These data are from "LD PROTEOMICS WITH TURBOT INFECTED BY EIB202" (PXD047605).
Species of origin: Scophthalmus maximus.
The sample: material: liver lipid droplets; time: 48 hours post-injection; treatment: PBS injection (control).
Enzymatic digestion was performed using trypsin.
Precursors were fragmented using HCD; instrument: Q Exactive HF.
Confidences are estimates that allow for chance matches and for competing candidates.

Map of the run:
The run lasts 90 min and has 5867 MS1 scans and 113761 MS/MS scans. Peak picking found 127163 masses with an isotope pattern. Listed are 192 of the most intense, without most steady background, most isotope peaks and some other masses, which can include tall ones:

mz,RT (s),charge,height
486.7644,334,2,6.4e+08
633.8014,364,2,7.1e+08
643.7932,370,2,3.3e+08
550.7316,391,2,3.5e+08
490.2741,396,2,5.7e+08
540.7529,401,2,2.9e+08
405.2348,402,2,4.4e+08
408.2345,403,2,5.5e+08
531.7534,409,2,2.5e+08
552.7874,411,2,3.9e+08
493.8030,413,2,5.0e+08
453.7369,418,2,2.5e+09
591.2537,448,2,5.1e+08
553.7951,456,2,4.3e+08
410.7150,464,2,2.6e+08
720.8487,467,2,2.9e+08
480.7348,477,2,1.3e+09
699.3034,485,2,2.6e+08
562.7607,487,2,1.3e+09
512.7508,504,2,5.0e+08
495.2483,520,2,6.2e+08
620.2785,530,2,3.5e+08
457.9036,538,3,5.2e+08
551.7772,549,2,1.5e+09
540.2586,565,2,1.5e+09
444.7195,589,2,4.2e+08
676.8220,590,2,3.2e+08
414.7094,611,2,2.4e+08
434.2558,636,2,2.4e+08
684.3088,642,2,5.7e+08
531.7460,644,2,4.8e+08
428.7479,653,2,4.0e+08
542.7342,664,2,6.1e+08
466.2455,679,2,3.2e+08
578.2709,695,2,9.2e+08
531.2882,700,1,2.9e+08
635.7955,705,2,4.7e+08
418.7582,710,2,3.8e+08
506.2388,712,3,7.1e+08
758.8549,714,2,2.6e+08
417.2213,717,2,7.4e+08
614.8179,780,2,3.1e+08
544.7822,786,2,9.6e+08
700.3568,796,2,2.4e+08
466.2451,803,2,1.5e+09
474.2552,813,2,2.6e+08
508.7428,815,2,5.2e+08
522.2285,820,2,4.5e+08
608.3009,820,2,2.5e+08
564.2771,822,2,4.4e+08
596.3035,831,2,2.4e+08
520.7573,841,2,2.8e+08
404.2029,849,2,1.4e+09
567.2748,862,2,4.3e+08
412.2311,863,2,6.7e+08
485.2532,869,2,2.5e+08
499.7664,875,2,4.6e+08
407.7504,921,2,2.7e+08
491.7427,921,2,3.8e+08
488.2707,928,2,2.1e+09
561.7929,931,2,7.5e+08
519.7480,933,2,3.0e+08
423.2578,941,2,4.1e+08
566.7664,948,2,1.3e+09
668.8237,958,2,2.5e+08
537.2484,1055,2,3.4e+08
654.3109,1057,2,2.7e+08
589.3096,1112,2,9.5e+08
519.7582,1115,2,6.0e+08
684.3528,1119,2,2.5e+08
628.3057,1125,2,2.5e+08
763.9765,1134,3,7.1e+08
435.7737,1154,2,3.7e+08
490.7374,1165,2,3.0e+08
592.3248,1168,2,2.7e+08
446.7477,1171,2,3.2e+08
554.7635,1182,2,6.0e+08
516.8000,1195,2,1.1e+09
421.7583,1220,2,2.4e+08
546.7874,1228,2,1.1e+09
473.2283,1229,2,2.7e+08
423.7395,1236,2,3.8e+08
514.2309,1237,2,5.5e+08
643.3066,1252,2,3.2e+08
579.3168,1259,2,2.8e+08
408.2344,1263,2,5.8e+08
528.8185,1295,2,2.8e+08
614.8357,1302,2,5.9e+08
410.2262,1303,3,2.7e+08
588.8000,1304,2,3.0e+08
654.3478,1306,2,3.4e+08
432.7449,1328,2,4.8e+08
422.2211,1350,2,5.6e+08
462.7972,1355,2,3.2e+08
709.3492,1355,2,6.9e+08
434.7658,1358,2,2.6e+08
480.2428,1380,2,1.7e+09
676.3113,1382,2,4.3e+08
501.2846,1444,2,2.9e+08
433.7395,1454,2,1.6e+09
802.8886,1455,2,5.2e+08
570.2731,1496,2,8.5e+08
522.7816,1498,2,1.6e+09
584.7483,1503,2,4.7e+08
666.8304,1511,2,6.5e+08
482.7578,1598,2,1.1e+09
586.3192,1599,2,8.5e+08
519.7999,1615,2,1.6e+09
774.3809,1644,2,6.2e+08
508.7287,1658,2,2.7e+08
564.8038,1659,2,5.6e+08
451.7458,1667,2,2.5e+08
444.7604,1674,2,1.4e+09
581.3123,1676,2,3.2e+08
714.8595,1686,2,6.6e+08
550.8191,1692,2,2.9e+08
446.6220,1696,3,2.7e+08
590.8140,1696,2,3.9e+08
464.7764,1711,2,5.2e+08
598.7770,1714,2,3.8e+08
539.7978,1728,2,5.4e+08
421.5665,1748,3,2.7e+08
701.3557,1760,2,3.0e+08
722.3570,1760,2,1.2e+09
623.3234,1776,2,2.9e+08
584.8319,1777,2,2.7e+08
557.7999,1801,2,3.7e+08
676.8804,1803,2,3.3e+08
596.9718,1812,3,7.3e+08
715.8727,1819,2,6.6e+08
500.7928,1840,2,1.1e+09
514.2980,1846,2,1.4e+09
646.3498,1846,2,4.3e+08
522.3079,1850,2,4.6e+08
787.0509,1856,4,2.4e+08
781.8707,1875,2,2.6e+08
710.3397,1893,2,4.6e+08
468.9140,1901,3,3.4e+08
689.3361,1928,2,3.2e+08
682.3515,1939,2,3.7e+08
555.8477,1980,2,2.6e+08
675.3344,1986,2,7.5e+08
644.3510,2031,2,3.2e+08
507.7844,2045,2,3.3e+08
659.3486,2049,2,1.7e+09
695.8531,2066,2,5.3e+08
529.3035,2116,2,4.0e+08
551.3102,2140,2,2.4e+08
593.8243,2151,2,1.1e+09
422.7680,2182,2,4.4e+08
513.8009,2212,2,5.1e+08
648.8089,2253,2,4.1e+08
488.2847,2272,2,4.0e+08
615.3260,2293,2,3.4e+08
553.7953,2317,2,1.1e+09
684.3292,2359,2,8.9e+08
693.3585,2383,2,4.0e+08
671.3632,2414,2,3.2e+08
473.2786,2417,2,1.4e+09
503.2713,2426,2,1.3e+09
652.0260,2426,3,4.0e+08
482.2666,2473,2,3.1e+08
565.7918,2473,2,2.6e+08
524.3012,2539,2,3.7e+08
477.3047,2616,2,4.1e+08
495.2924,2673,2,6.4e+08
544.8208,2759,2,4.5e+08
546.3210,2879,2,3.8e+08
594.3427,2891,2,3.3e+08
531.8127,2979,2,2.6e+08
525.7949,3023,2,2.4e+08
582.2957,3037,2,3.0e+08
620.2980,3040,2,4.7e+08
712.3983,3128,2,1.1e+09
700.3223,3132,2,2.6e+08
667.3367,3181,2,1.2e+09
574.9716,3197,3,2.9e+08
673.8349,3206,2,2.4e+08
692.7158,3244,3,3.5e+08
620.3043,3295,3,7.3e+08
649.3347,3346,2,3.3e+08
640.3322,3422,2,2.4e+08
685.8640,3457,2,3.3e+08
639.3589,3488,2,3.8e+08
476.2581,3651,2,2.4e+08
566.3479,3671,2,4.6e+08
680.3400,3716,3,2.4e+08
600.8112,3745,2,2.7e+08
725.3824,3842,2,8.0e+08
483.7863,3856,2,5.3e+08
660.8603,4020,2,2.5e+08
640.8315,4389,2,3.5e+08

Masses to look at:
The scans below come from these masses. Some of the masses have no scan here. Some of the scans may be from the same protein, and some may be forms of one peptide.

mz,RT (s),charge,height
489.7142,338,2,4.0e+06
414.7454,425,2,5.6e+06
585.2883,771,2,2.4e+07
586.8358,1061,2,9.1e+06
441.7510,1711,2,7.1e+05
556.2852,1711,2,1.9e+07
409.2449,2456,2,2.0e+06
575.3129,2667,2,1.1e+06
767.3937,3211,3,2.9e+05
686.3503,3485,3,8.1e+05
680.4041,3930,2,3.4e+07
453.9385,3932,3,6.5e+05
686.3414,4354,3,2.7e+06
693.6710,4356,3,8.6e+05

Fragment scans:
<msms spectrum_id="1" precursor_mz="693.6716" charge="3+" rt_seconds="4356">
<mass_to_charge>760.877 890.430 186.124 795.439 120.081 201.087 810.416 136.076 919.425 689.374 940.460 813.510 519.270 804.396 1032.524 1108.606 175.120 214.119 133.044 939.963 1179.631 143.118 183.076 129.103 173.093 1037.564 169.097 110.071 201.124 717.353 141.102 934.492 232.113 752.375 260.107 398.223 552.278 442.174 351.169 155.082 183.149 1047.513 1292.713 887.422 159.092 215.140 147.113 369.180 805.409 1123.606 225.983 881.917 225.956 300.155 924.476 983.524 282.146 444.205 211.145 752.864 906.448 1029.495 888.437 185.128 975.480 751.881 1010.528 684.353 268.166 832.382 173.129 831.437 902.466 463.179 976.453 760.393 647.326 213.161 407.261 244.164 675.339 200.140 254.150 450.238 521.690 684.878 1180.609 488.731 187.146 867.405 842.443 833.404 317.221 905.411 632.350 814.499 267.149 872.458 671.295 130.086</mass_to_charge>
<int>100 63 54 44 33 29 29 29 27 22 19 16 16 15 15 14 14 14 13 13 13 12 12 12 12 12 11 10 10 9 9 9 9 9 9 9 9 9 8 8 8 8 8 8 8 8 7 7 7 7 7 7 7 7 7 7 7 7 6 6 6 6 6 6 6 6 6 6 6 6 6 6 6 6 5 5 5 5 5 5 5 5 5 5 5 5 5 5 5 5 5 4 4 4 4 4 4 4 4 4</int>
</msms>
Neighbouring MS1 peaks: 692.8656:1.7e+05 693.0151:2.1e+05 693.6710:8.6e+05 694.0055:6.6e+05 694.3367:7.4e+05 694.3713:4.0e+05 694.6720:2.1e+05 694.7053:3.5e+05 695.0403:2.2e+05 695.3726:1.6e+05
Candidate peptides: not identified

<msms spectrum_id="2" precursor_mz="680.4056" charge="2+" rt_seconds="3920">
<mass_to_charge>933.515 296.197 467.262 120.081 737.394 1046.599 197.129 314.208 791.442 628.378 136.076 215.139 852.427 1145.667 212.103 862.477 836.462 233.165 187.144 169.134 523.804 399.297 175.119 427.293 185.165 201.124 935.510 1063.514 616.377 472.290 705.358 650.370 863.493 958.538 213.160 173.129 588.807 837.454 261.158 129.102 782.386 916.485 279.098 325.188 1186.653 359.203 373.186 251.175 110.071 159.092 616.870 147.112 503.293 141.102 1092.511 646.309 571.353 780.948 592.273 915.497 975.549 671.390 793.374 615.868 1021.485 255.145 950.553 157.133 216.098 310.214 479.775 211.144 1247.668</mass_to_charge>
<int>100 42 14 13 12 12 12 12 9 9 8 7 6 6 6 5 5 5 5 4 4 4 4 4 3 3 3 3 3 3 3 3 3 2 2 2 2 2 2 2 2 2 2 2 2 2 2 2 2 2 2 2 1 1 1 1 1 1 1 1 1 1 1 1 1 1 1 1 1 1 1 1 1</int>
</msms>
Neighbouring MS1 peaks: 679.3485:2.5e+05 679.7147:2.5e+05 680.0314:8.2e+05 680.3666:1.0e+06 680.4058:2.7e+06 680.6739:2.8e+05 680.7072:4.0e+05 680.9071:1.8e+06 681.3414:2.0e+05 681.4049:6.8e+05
Candidate peptides: {"LTVLPVSFSQLR": "very strong"}
Fragment annotation:
  175.12 y1
  503.29 y4
  737.39 y6
  836.46 y7
  933.52 y8
  467.26 y8²⁺
  1046.60 y9
  523.80 y9²⁺
  1145.67 y10
  215.14 b2
  314.21 b3
  427.29 b4
  915.50 y8-H2O
  916.49 y8-NH3
  197.13 b2-H2O
  296.20 b3-H2O
  187.14 a2
  399.30 a4
  173.13 int. TV-CO
  185.17 int. VL-CO
  201.12 int. TV
  211.14 int. LP
  213.16 int. VL
  216.10 int. SQ
  310.21 int. VLP
  120.08 imm F

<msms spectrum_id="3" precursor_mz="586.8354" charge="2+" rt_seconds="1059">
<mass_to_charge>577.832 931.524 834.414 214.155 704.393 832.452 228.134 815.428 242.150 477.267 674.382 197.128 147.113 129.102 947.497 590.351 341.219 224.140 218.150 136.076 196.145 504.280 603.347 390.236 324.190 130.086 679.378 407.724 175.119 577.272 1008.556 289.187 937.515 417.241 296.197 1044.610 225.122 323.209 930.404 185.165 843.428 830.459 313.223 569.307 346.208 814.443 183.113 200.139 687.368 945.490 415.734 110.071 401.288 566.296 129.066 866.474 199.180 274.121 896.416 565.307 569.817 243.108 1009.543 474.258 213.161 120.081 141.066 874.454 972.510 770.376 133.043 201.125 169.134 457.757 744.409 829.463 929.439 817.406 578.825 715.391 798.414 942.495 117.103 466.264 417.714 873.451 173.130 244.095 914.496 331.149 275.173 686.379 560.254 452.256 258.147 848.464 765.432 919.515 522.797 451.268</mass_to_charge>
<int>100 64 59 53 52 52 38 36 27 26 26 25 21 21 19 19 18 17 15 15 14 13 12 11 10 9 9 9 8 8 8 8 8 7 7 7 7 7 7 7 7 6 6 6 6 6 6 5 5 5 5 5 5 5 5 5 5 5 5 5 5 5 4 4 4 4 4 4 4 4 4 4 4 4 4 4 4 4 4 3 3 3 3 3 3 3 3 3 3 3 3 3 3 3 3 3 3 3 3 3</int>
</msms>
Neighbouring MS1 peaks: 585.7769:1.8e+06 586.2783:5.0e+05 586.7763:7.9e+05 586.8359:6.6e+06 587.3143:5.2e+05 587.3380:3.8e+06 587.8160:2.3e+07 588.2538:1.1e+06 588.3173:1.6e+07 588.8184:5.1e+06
Candidate peptides: {"QLVQNLSTAAK": "very strong"}
Fragment annotation:
  147.11 y1
  218.15 y2
  289.19 y3
  390.24 y4
  477.27 y5
  590.35 y6
  704.39 y7
  832.45 y8
  931.52 y9
  466.26 y9²⁺
  1044.61 y10
  242.15 b2
  341.22 b3
  129.10 y1-H2O
  130.09 y1-NH3
  200.14 y2-H2O
  201.13 y2-NH3
  686.38 y7-H2O
  687.37 y7-NH3
  814.44 y8-H2O
  815.43 y8-NH3
  407.72 y8-H2O²⁺
  914.50 y9-NH3
  224.14 b2-H2O
  225.12 b2-NH3
  323.21 b3-H2O
  324.19 b3-NH3
  451.27 b4-H2O
  565.31 b5-H2O
  566.30 b5-NH3
  679.38 b6-NH3
  765.43 b7-H2O
  866.47 b8-H2O
  937.52 b9-H2O
  1008.56 b10-H2O
  214.16 a2
  313.22 a3
  577.83 p-H2O²⁺
  185.17 int. LV-CO
  213.16 int. LV
  243.11 int. QN
Further peaks fit a co-eluting peptide: AGVIC[Carbamidomethyl]AVSAAQK, 2+, precursor 587.82. Ions: b2 129.07, b3 228.13, y2 275.17, y3 346.21, y5 504.28, y6 603.35, y7 674.38, y8 834.41, y9 947.50

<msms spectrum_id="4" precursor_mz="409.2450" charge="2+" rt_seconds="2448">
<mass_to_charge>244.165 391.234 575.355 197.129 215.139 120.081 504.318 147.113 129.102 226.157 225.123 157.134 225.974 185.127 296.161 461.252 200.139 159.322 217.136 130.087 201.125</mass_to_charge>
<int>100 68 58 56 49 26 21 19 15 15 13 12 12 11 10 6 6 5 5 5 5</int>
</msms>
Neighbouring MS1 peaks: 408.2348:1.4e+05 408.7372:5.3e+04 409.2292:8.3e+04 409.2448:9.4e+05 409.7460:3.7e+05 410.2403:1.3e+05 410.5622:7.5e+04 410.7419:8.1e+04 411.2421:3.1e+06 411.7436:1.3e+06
Candidate peptides: {"ELALFPK": "very strong"}
Fragment annotation:
  147.11 y1
  244.17 y2
  391.23 y3
  504.32 y4
  575.36 y5
  129.10 y1-H2O
  130.09 y1-NH3
  226.16 y2-H2O
  225.12 b2-H2O
  296.16 b3-H2O
  215.14 a2
  157.13 int. LA-CO
  185.13 int. LA
  120.08 imm F

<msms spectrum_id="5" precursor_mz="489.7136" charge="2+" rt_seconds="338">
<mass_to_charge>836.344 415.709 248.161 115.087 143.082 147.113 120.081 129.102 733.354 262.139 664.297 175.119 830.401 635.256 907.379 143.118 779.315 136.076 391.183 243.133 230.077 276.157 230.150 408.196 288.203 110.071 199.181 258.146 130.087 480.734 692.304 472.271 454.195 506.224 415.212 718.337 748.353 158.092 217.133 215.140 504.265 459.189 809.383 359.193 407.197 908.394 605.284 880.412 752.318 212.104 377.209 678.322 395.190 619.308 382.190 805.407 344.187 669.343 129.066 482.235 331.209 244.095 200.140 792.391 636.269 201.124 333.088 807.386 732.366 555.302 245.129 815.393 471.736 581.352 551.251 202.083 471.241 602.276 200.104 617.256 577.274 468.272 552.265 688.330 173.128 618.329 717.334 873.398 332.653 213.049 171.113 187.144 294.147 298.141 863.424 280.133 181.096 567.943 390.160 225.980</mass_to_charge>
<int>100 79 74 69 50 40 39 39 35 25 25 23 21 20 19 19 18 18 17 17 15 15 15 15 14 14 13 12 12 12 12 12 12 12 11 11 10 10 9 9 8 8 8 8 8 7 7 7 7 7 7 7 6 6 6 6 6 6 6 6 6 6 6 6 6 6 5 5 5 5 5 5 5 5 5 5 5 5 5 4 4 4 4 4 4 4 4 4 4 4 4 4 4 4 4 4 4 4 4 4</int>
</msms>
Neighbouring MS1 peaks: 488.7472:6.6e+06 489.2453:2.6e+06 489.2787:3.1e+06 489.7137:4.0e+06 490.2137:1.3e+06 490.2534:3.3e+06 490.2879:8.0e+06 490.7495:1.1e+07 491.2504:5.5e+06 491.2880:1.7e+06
Candidate peptides: {"AAGDC[Carbamidomethyl]LDEK": "very strong"}
Fragment annotation:
  147.11 y1
  276.16 y2
  391.18 y3
  504.27 y4
  664.30 y5
  332.65 y5²⁺
  779.32 y6
  390.16 y6²⁺
  836.34 y7
  907.38 y8
  454.20 y8²⁺
  143.08 b2
  200.10 b3
  129.10 y1-H2O
  130.09 y1-NH3
  258.15 y2-H2O
  115.09 a2
  244.10 int. AGD
  333.09 int. GDC[Carbamidomethyl]

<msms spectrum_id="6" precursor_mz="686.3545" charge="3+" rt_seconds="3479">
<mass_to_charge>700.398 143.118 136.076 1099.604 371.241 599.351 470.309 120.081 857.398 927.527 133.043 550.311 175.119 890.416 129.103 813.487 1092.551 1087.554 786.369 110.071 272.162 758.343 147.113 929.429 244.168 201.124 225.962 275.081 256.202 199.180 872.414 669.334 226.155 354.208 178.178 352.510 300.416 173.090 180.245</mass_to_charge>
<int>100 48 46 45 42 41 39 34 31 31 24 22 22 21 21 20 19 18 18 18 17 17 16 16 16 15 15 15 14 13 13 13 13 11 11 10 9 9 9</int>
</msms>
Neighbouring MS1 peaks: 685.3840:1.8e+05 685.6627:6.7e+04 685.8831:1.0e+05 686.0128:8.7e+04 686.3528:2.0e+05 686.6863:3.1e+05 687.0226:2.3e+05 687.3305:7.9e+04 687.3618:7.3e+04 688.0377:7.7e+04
Candidate peptides: {"VSGNEADLALC[Carbamidomethyl]NLTEVPVR": "strong"}
Fragment annotation:
  175.12 y1
  371.24 y3
  470.31 y4
  599.35 y5
  700.40 y6
  813.49 y7
  927.53 y8
  1087.55 y9
  786.37 b8
  857.40 b9
  275.08 int. C[Carbamidomethyl]N
  133.04 imm C(cam)

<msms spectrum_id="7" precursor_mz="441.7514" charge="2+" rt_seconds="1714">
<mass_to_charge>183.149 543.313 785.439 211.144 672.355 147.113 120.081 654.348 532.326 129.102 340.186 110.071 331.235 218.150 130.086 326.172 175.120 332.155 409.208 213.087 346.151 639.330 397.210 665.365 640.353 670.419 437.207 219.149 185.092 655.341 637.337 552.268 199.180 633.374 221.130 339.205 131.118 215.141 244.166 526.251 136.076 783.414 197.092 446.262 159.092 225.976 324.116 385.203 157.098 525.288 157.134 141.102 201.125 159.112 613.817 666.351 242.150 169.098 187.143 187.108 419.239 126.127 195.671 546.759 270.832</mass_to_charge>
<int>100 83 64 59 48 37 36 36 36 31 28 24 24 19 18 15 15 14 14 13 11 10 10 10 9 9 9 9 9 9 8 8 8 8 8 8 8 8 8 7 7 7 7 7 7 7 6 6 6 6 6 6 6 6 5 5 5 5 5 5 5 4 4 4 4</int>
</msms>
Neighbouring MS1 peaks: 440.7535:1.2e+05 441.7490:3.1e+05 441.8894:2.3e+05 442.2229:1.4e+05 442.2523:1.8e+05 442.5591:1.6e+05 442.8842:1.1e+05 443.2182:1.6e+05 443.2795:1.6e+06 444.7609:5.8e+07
Candidate peptides: {"PLEPDLAK": "very strong"}
Fragment annotation:
  147.11 y1
  218.15 y2
  331.24 y3
  446.26 y4
  543.31 y5
  672.36 y6
  785.44 y7
  211.14 b2
  340.19 b3
  552.27 b5
  129.10 y1-H2O
  130.09 y1-NH3
  201.13 y2-NH3
  654.35 y6-H2O
  183.15 a2
  185.09 int. PD-CO
  213.09 int. PD
  326.17 int. PDL
  397.21 int. PDLA

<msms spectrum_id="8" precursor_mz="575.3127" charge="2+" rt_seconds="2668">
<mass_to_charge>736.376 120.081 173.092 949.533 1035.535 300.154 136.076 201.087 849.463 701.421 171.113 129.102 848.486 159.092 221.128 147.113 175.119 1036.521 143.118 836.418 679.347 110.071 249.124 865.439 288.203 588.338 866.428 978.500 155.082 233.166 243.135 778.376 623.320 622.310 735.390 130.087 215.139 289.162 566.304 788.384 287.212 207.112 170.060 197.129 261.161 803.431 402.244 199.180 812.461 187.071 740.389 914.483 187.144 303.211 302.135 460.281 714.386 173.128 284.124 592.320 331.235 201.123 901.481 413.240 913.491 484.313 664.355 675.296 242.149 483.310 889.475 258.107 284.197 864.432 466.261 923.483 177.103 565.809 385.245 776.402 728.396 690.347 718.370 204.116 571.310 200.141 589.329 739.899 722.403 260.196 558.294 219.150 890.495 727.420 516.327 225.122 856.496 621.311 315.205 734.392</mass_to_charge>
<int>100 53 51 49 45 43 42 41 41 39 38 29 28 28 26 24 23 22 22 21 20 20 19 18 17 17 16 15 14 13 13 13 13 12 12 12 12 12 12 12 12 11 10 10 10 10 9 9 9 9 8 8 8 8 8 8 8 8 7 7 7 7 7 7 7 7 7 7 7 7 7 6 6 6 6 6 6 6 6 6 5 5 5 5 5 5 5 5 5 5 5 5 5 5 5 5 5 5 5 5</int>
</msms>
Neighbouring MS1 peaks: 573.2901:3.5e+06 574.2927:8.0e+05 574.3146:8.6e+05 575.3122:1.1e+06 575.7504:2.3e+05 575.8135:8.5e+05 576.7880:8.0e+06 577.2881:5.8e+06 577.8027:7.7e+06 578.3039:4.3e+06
Candidate peptides: {"AETFLQEALK": "very strong"}
Fragment annotation:
  147.11 y1
  260.20 y2
  331.24 y3
  460.28 y4
  588.34 y5
  701.42 y6
  848.49 y7
  949.53 y8
  201.09 b2
  302.14 b3
  690.35 b6
  129.10 y1-H2O
  130.09 y1-NH3
  571.31 y5-NH3
  466.26 y8-H2O²⁺
  284.12 b3-H2O
  173.09 a2
  566.30 p-H2O²⁺
  120.08 imm F

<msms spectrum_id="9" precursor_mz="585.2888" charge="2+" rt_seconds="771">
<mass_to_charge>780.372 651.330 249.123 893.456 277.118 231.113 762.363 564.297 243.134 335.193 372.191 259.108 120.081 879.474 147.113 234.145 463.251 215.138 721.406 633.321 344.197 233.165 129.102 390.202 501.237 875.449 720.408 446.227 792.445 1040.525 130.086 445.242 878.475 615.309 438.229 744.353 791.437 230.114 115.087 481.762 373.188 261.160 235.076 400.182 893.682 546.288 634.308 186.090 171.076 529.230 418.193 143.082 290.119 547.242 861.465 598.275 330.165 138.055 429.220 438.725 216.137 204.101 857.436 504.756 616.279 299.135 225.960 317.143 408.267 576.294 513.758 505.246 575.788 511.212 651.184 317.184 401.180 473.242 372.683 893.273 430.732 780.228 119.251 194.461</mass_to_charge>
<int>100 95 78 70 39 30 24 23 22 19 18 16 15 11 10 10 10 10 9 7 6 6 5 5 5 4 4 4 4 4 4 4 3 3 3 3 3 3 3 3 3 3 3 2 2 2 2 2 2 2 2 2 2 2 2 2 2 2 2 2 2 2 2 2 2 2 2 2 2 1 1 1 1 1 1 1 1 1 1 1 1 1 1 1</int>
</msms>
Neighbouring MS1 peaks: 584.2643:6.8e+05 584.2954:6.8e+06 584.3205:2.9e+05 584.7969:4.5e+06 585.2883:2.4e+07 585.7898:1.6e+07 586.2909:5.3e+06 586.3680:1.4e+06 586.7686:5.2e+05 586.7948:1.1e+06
Candidate peptides: {"EFLESTQTSK": "very strong"}
Fragment annotation:
  147.11 y1
  234.15 y2
  335.19 y3
  463.25 y4
  564.30 y5
  651.33 y6
  780.37 y7
  893.46 y8
  1040.53 y9
  277.12 b2
  390.20 b3
  129.10 y1-H2O
  130.09 y1-NH3
  216.14 y2-H2O
  317.18 y3-H2O
  445.24 y4-H2O
  446.23 y4-NH3
  546.29 y5-H2O
  633.32 y6-H2O
  634.31 y6-NH3
  762.36 y7-H2O
  875.45 y8-H2O
  438.23 y8-H2O²⁺
  259.11 b2-H2O
  372.19 b3-H2O
  501.24 b4-H2O
  249.12 a2
  215.14 int. LE-CO
  230.11 int. TQ
  233.17 int. FL-CO
  243.13 int. LE
  261.16 int. FL
  299.14 int. STQ-H2O
  317.14 int. STQ
  330.17 int. LES
  418.19 int. STQT
  120.08 imm F
Further peaks fit a co-eluting peptide: AAM[Oxidation]SAGQQFIK, 2+, precursor 584.30. Ions: b2 143.08, b3 290.12, y6 720.41, y7 791.44, y8 878.48

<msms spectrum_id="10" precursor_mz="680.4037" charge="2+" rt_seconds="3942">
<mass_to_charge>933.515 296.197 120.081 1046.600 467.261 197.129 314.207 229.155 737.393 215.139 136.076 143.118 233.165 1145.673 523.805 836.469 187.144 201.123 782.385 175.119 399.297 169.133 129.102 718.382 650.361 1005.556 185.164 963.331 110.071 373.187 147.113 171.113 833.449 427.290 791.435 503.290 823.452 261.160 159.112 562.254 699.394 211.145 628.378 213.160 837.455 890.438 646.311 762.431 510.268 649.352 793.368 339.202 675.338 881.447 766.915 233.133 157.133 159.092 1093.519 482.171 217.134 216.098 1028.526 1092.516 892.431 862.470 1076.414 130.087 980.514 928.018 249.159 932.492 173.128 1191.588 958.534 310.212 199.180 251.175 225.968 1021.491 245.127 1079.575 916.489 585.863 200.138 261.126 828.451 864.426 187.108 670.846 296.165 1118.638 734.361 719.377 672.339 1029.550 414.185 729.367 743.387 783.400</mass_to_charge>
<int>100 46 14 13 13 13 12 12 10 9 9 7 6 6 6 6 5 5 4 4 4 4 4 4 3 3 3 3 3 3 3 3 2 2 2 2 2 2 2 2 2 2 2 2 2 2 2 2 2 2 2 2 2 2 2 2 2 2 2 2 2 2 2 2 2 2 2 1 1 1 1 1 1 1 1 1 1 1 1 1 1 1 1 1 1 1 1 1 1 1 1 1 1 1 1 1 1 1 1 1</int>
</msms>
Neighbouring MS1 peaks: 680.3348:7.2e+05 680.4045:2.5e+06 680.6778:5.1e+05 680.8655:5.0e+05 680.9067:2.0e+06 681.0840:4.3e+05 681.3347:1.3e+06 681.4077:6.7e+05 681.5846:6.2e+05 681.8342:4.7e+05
The same precursor as scan 2 and at about the same time. Recurring here: scan 2's y4, y6, y7, y8, y8²⁺, y9, y9²⁺ and y10.
Candidate peptides: {"LTVLPVSFSQLR": "very strong"}
Fragment annotation:
  175.12 y1
  503.29 y4
  650.36 y5
  737.39 y6
  836.47 y7
  933.52 y8
  467.26 y8²⁺
  1046.60 y9
  523.81 y9²⁺
  1145.67 y10
  215.14 b2
  314.21 b3
  427.29 b4
  719.38 y6-H2O
  916.49 y8-NH3
  197.13 b2-H2O
  296.20 b3-H2O
  187.14 a2
  399.30 a4
  159.11 int. VS-CO
  173.13 int. TV-CO
  185.16 int. VL-CO
  187.11 int. VS
  201.12 int. TV
  211.15 int. LP
  213.16 int. VL
  216.10 int. SQ
  310.21 int. VLP
  120.08 imm F
Further peaks fit a co-eluting peptide: M[Oxidation]HDYDGNNLLDGLELATAITHVHR, 4+, precursor 681.08. Ions: y5 649.35, b8 963.33, y9 1005.56, b9 1076.41, y10 1118.64

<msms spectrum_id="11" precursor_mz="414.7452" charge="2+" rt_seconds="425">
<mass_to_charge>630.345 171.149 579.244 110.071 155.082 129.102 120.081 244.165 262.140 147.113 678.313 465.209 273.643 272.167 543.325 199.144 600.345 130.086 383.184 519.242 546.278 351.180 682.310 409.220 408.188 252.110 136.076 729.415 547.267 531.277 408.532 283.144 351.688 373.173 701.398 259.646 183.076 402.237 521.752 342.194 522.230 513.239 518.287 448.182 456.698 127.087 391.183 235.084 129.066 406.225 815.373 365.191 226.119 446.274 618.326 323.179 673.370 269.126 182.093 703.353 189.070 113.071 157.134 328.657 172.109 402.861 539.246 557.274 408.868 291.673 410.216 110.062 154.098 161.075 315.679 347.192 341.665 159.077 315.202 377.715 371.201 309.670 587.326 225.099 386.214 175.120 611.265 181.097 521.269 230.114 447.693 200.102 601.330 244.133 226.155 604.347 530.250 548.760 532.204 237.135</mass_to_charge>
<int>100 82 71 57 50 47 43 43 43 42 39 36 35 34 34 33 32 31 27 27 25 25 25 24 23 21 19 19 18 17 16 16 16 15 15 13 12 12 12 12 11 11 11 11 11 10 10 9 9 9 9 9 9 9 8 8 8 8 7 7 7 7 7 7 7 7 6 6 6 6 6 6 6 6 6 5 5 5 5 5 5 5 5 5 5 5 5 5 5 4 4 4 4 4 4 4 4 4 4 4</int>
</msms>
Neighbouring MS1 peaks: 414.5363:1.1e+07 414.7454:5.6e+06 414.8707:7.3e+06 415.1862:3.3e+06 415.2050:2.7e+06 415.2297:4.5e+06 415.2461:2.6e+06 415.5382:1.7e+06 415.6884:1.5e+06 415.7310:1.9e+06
Candidate peptides: {"VVVESAPK": "very strong"}
Fragment annotation:
  147.11 y1
  244.17 y2
  315.20 y3
  402.24 y4
  531.28 y5
  630.35 y6
  315.68 y6²⁺
  729.42 y7
  199.14 b2
  129.10 y1-H2O
  130.09 y1-NH3
  226.16 y2-H2O
  171.15 a2

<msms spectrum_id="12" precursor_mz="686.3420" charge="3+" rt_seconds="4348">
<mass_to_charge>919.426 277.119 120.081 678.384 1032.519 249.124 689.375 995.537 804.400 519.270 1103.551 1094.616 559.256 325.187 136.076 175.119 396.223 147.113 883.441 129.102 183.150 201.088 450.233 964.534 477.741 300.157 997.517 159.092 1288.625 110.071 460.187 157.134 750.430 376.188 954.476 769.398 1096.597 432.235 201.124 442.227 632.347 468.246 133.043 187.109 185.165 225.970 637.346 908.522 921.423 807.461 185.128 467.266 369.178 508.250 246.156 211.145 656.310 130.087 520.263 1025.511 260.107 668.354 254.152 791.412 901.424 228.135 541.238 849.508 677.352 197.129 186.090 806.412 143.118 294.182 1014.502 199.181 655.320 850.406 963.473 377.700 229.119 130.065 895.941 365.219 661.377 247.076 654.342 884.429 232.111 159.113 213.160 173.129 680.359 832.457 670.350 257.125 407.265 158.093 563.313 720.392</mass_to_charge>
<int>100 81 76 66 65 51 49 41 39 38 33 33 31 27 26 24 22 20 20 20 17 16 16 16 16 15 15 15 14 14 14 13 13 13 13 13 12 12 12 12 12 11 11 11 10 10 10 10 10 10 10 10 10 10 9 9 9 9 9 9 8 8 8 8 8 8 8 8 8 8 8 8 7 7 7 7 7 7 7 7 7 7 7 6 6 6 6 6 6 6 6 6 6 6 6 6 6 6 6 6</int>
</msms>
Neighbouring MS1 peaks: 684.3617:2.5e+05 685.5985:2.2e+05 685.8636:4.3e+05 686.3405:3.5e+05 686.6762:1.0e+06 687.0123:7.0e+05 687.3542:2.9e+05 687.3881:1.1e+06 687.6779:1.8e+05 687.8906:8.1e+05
Candidate peptides: {"EAVC[Carbamidomethyl]VPINAALDDGLSWAR": "strong"}
Fragment annotation:
  175.12 y1
  246.16 y2
  432.24 y3
  519.27 y4
  632.35 y5
  689.38 y6
  804.40 y7
  919.43 y8
  1032.52 y9
  1103.55 y10
  1288.63 y12
  201.09 b2
  300.16 b3
  460.19 b4
  559.26 b5
  656.31 b6
  769.40 b7
  883.44 b8
  954.48 b9
  1025.51 b10
  158.09 y1-NH3
  901.42 y8-H2O
  1014.50 y9-H2O
  508.25 y9-NH3²⁺
  541.24 b5-H2O
  997.52 a10
  257.13 int. NAA
  325.19 int. PIN
  396.22 int. PINA
  467.27 int. PINAA
  133.04 imm C(cam)
  159.09 imm W
Further peaks fit a co-eluting peptide: FEVSTDSVVLFK, 2+, precursor 685.86. Ions: y1 147.11, b2 277.12, y2 294.18, b3 376.19, y3 407.27, y7 807.46, y9 995.54, y10 1094.62

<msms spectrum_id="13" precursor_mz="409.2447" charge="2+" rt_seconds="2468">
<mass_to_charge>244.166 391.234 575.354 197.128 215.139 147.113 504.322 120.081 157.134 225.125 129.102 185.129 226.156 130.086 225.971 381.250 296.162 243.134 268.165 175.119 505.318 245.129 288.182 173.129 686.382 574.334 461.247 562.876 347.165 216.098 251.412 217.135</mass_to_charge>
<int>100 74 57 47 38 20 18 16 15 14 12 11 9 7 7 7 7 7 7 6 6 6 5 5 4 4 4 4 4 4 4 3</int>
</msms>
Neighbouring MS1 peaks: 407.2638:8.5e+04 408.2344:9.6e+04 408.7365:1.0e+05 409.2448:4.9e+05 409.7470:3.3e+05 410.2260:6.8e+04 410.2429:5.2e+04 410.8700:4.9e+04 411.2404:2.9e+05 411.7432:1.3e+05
Same precursor as scan 4 and at about the same time. Shared peaks include scan 4's y1, y2, y3, y4 and y5.
Candidate peptides: {"ELALFPK": "very strong"}
Fragment annotation:
  147.11 y1
  244.17 y2
  391.23 y3
  504.32 y4
  575.35 y5
  288.18 y5²⁺
  243.13 b2
  129.10 y1-H2O
  130.09 y1-NH3
  226.16 y2-H2O
  225.13 b2-H2O
  296.16 b3-H2O
  215.14 a2
  157.13 int. LA-CO
  185.13 int. LA
  217.14 int. FP-CO
  245.13 int. FP
  120.08 imm F

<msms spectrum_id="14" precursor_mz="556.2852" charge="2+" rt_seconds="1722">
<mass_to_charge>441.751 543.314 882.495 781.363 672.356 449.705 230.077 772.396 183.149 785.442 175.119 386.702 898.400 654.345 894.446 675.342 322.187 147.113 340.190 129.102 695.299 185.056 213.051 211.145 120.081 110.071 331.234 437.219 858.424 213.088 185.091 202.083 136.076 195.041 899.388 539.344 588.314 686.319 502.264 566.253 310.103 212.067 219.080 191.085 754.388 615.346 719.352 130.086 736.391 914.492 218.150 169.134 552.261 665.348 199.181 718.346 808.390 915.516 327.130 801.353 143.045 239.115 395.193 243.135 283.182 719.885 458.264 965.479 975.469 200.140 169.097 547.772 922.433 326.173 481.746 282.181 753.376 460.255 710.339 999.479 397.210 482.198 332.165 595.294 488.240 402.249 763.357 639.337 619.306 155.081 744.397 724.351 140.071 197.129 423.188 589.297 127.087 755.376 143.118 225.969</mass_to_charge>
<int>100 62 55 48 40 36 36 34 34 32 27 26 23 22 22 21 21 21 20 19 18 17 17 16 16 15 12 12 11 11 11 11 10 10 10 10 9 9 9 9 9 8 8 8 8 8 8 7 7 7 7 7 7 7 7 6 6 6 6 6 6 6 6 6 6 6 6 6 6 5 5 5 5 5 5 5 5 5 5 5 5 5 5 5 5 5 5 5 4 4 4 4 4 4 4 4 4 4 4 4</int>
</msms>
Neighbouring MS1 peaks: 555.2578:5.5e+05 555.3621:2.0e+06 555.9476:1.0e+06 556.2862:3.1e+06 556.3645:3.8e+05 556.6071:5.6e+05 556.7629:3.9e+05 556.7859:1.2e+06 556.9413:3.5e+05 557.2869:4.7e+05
Relative to scan 7, the neutral mass is about 229.07 Da heavier. The two peak together, so the shorter may have broken off the longer in the ion source. The peaks in common include that scan's y1, y2, y3, y5, y6 and y7.
Candidate peptides: {"DNPLEPDLAK": "very strong"}
Fragment annotation:
  147.11 y1
  218.15 y2
  331.23 y3
  543.31 y5
  672.36 y6
  785.44 y7
  882.50 y8
  441.75 y8²⁺
  230.08 b2
  327.13 b3
  129.10 y1-H2O
  130.09 y1-NH3
  200.14 y2-H2O
  654.35 y6-H2O
  212.07 b2-H2O
  213.05 b2-NH3
  310.10 b3-NH3
  423.19 b4-NH3
  202.08 a2
  547.77 p-NH3²⁺
  326.17 int. PDL
  340.19 int. PLE
  397.21 int. PDLA
  665.35 int. PLEPDL

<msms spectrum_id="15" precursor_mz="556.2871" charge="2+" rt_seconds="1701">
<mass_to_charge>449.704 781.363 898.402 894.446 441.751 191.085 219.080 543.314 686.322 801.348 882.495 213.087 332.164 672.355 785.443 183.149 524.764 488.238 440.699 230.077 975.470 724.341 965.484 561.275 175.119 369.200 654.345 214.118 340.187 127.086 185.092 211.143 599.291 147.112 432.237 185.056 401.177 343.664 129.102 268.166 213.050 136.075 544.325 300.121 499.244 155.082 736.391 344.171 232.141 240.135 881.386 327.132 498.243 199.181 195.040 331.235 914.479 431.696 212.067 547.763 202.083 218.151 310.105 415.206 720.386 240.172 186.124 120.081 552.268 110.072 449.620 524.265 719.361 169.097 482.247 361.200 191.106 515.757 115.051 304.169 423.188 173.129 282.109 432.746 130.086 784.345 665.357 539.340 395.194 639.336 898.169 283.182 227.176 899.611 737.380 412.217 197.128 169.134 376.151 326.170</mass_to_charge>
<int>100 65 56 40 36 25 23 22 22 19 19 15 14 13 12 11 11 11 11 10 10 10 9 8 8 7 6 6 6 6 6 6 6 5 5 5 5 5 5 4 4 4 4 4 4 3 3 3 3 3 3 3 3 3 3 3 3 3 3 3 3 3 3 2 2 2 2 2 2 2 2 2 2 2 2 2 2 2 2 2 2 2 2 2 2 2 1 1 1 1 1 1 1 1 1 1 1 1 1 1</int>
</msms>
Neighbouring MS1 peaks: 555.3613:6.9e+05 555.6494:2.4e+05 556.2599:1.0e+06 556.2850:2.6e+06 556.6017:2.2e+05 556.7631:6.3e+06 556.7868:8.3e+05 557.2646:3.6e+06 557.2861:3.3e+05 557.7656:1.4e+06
The same precursor as scan 14 and at about the same time. Shared peaks include scan 14's y1, y2, y3, y5, y6, y7, y8 and y8²⁺.
Candidate peptides: {"DNPLEPDLAK": "very strong"}
Fragment annotation:
  147.11 y1
  218.15 y2
  331.24 y3
  543.31 y5
  672.36 y6
  785.44 y7
  882.50 y8
  441.75 y8²⁺
  230.08 b2
  327.13 b3
  129.10 y1-H2O
  130.09 y1-NH3
  654.35 y6-H2O
  432.75 y8-H2O²⁺
  212.07 b2-H2O
  213.05 b2-NH3
  310.11 b3-NH3
  423.19 b4-NH3
  202.08 a2

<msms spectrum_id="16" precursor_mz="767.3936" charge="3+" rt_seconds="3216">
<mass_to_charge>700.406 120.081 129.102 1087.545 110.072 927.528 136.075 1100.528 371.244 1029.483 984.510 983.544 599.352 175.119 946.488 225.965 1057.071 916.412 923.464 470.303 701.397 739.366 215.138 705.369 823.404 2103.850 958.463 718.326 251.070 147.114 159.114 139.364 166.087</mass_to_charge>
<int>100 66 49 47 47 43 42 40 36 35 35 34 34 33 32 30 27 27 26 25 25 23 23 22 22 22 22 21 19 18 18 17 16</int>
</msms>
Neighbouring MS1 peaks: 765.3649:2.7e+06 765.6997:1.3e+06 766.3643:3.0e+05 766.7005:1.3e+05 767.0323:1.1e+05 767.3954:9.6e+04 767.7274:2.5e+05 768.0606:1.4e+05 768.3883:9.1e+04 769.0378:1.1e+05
Relative to scan 6, the neutral mass is about 243.12 Da heavier. Shared peaks include that scan's y1, y3, y4, y5, y6, y8 and y9. Shifted by that mass: that scan's b8 to 1029.48 (b10 here), b9 to 1100.53 (b11 here).
Candidate peptides: {"DKVSGNEADLALC[Carbamidomethyl]NLTEVPVR": "very strong"}
Fragment annotation:
  175.12 y1
  371.24 y3
  470.30 y4
  599.35 y5
  700.41 y6
  927.53 y8
  1087.55 y9
  916.41 b9
  1029.48 b10
  1100.53 b11

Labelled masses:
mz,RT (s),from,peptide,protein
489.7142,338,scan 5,AAGDC[Carbamidomethyl]LDEK,Leucine-rich repeat-containing protein 59 (A0A2U9CN45)
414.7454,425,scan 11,VVVESAPK,Leucine-rich repeat-containing protein 59 (A0A2U9CN45)
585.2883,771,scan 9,EFLESTQTSK,Leucine-rich repeat-containing protein 59 (A0A2U9CN45)
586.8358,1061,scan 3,QLVQNLSTAAK,Leucine-rich repeat-containing protein 59 (A0A2U9CN45)
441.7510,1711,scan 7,PLEPDLAK,Leucine-rich repeat-containing protein 59 (A0A2U9CN45)
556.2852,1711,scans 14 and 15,DNPLEPDLAK,Leucine-rich repeat-containing protein 59 (A0A2U9CN45)
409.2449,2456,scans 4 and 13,ELALFPK,Leucine-rich repeat-containing protein 59 (A0A2U9CN45)
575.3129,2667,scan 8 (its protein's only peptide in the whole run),AETFLQEALK,trappc10 (rests on one peptide)
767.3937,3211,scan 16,DKVSGNEADLALC[Carbamidomethyl]NLTEVPVR,Leucine-rich repeat-containing protein 59 (A0A2U9CN45)
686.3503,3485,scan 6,VSGNEADLALC[Carbamidomethyl]NLTEVPVR,Leucine-rich repeat-containing protein 59 (A0A2U9CN45)
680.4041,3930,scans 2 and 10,LTVLPVSFSQLR,Leucine-rich repeat-containing protein 59 (A0A2U9CN45)
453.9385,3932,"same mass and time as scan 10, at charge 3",LTVLPVSFSQLR,Leucine-rich repeat-containing protein 59 (A0A2U9CN45)
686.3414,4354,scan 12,EAVC[Carbamidomethyl]VPINAALDDGLSWAR,Leucine-rich repeat-containing protein 59 (A0A2U9CN45)
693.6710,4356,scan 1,unknown,-

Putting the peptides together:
- Scans 2, 3, 4, 5, 6, 7, 9, 10, 11, 12, 13, 14, 15 and 16: 11 peptides of Leucine-rich repeat-containing protein 59 (SMAX5B_017330, A0A2U9CN45). These scans cover residues 21-48, 105-116, 125-143, 254-261, 296-314 and 322-342 of its 343 residues.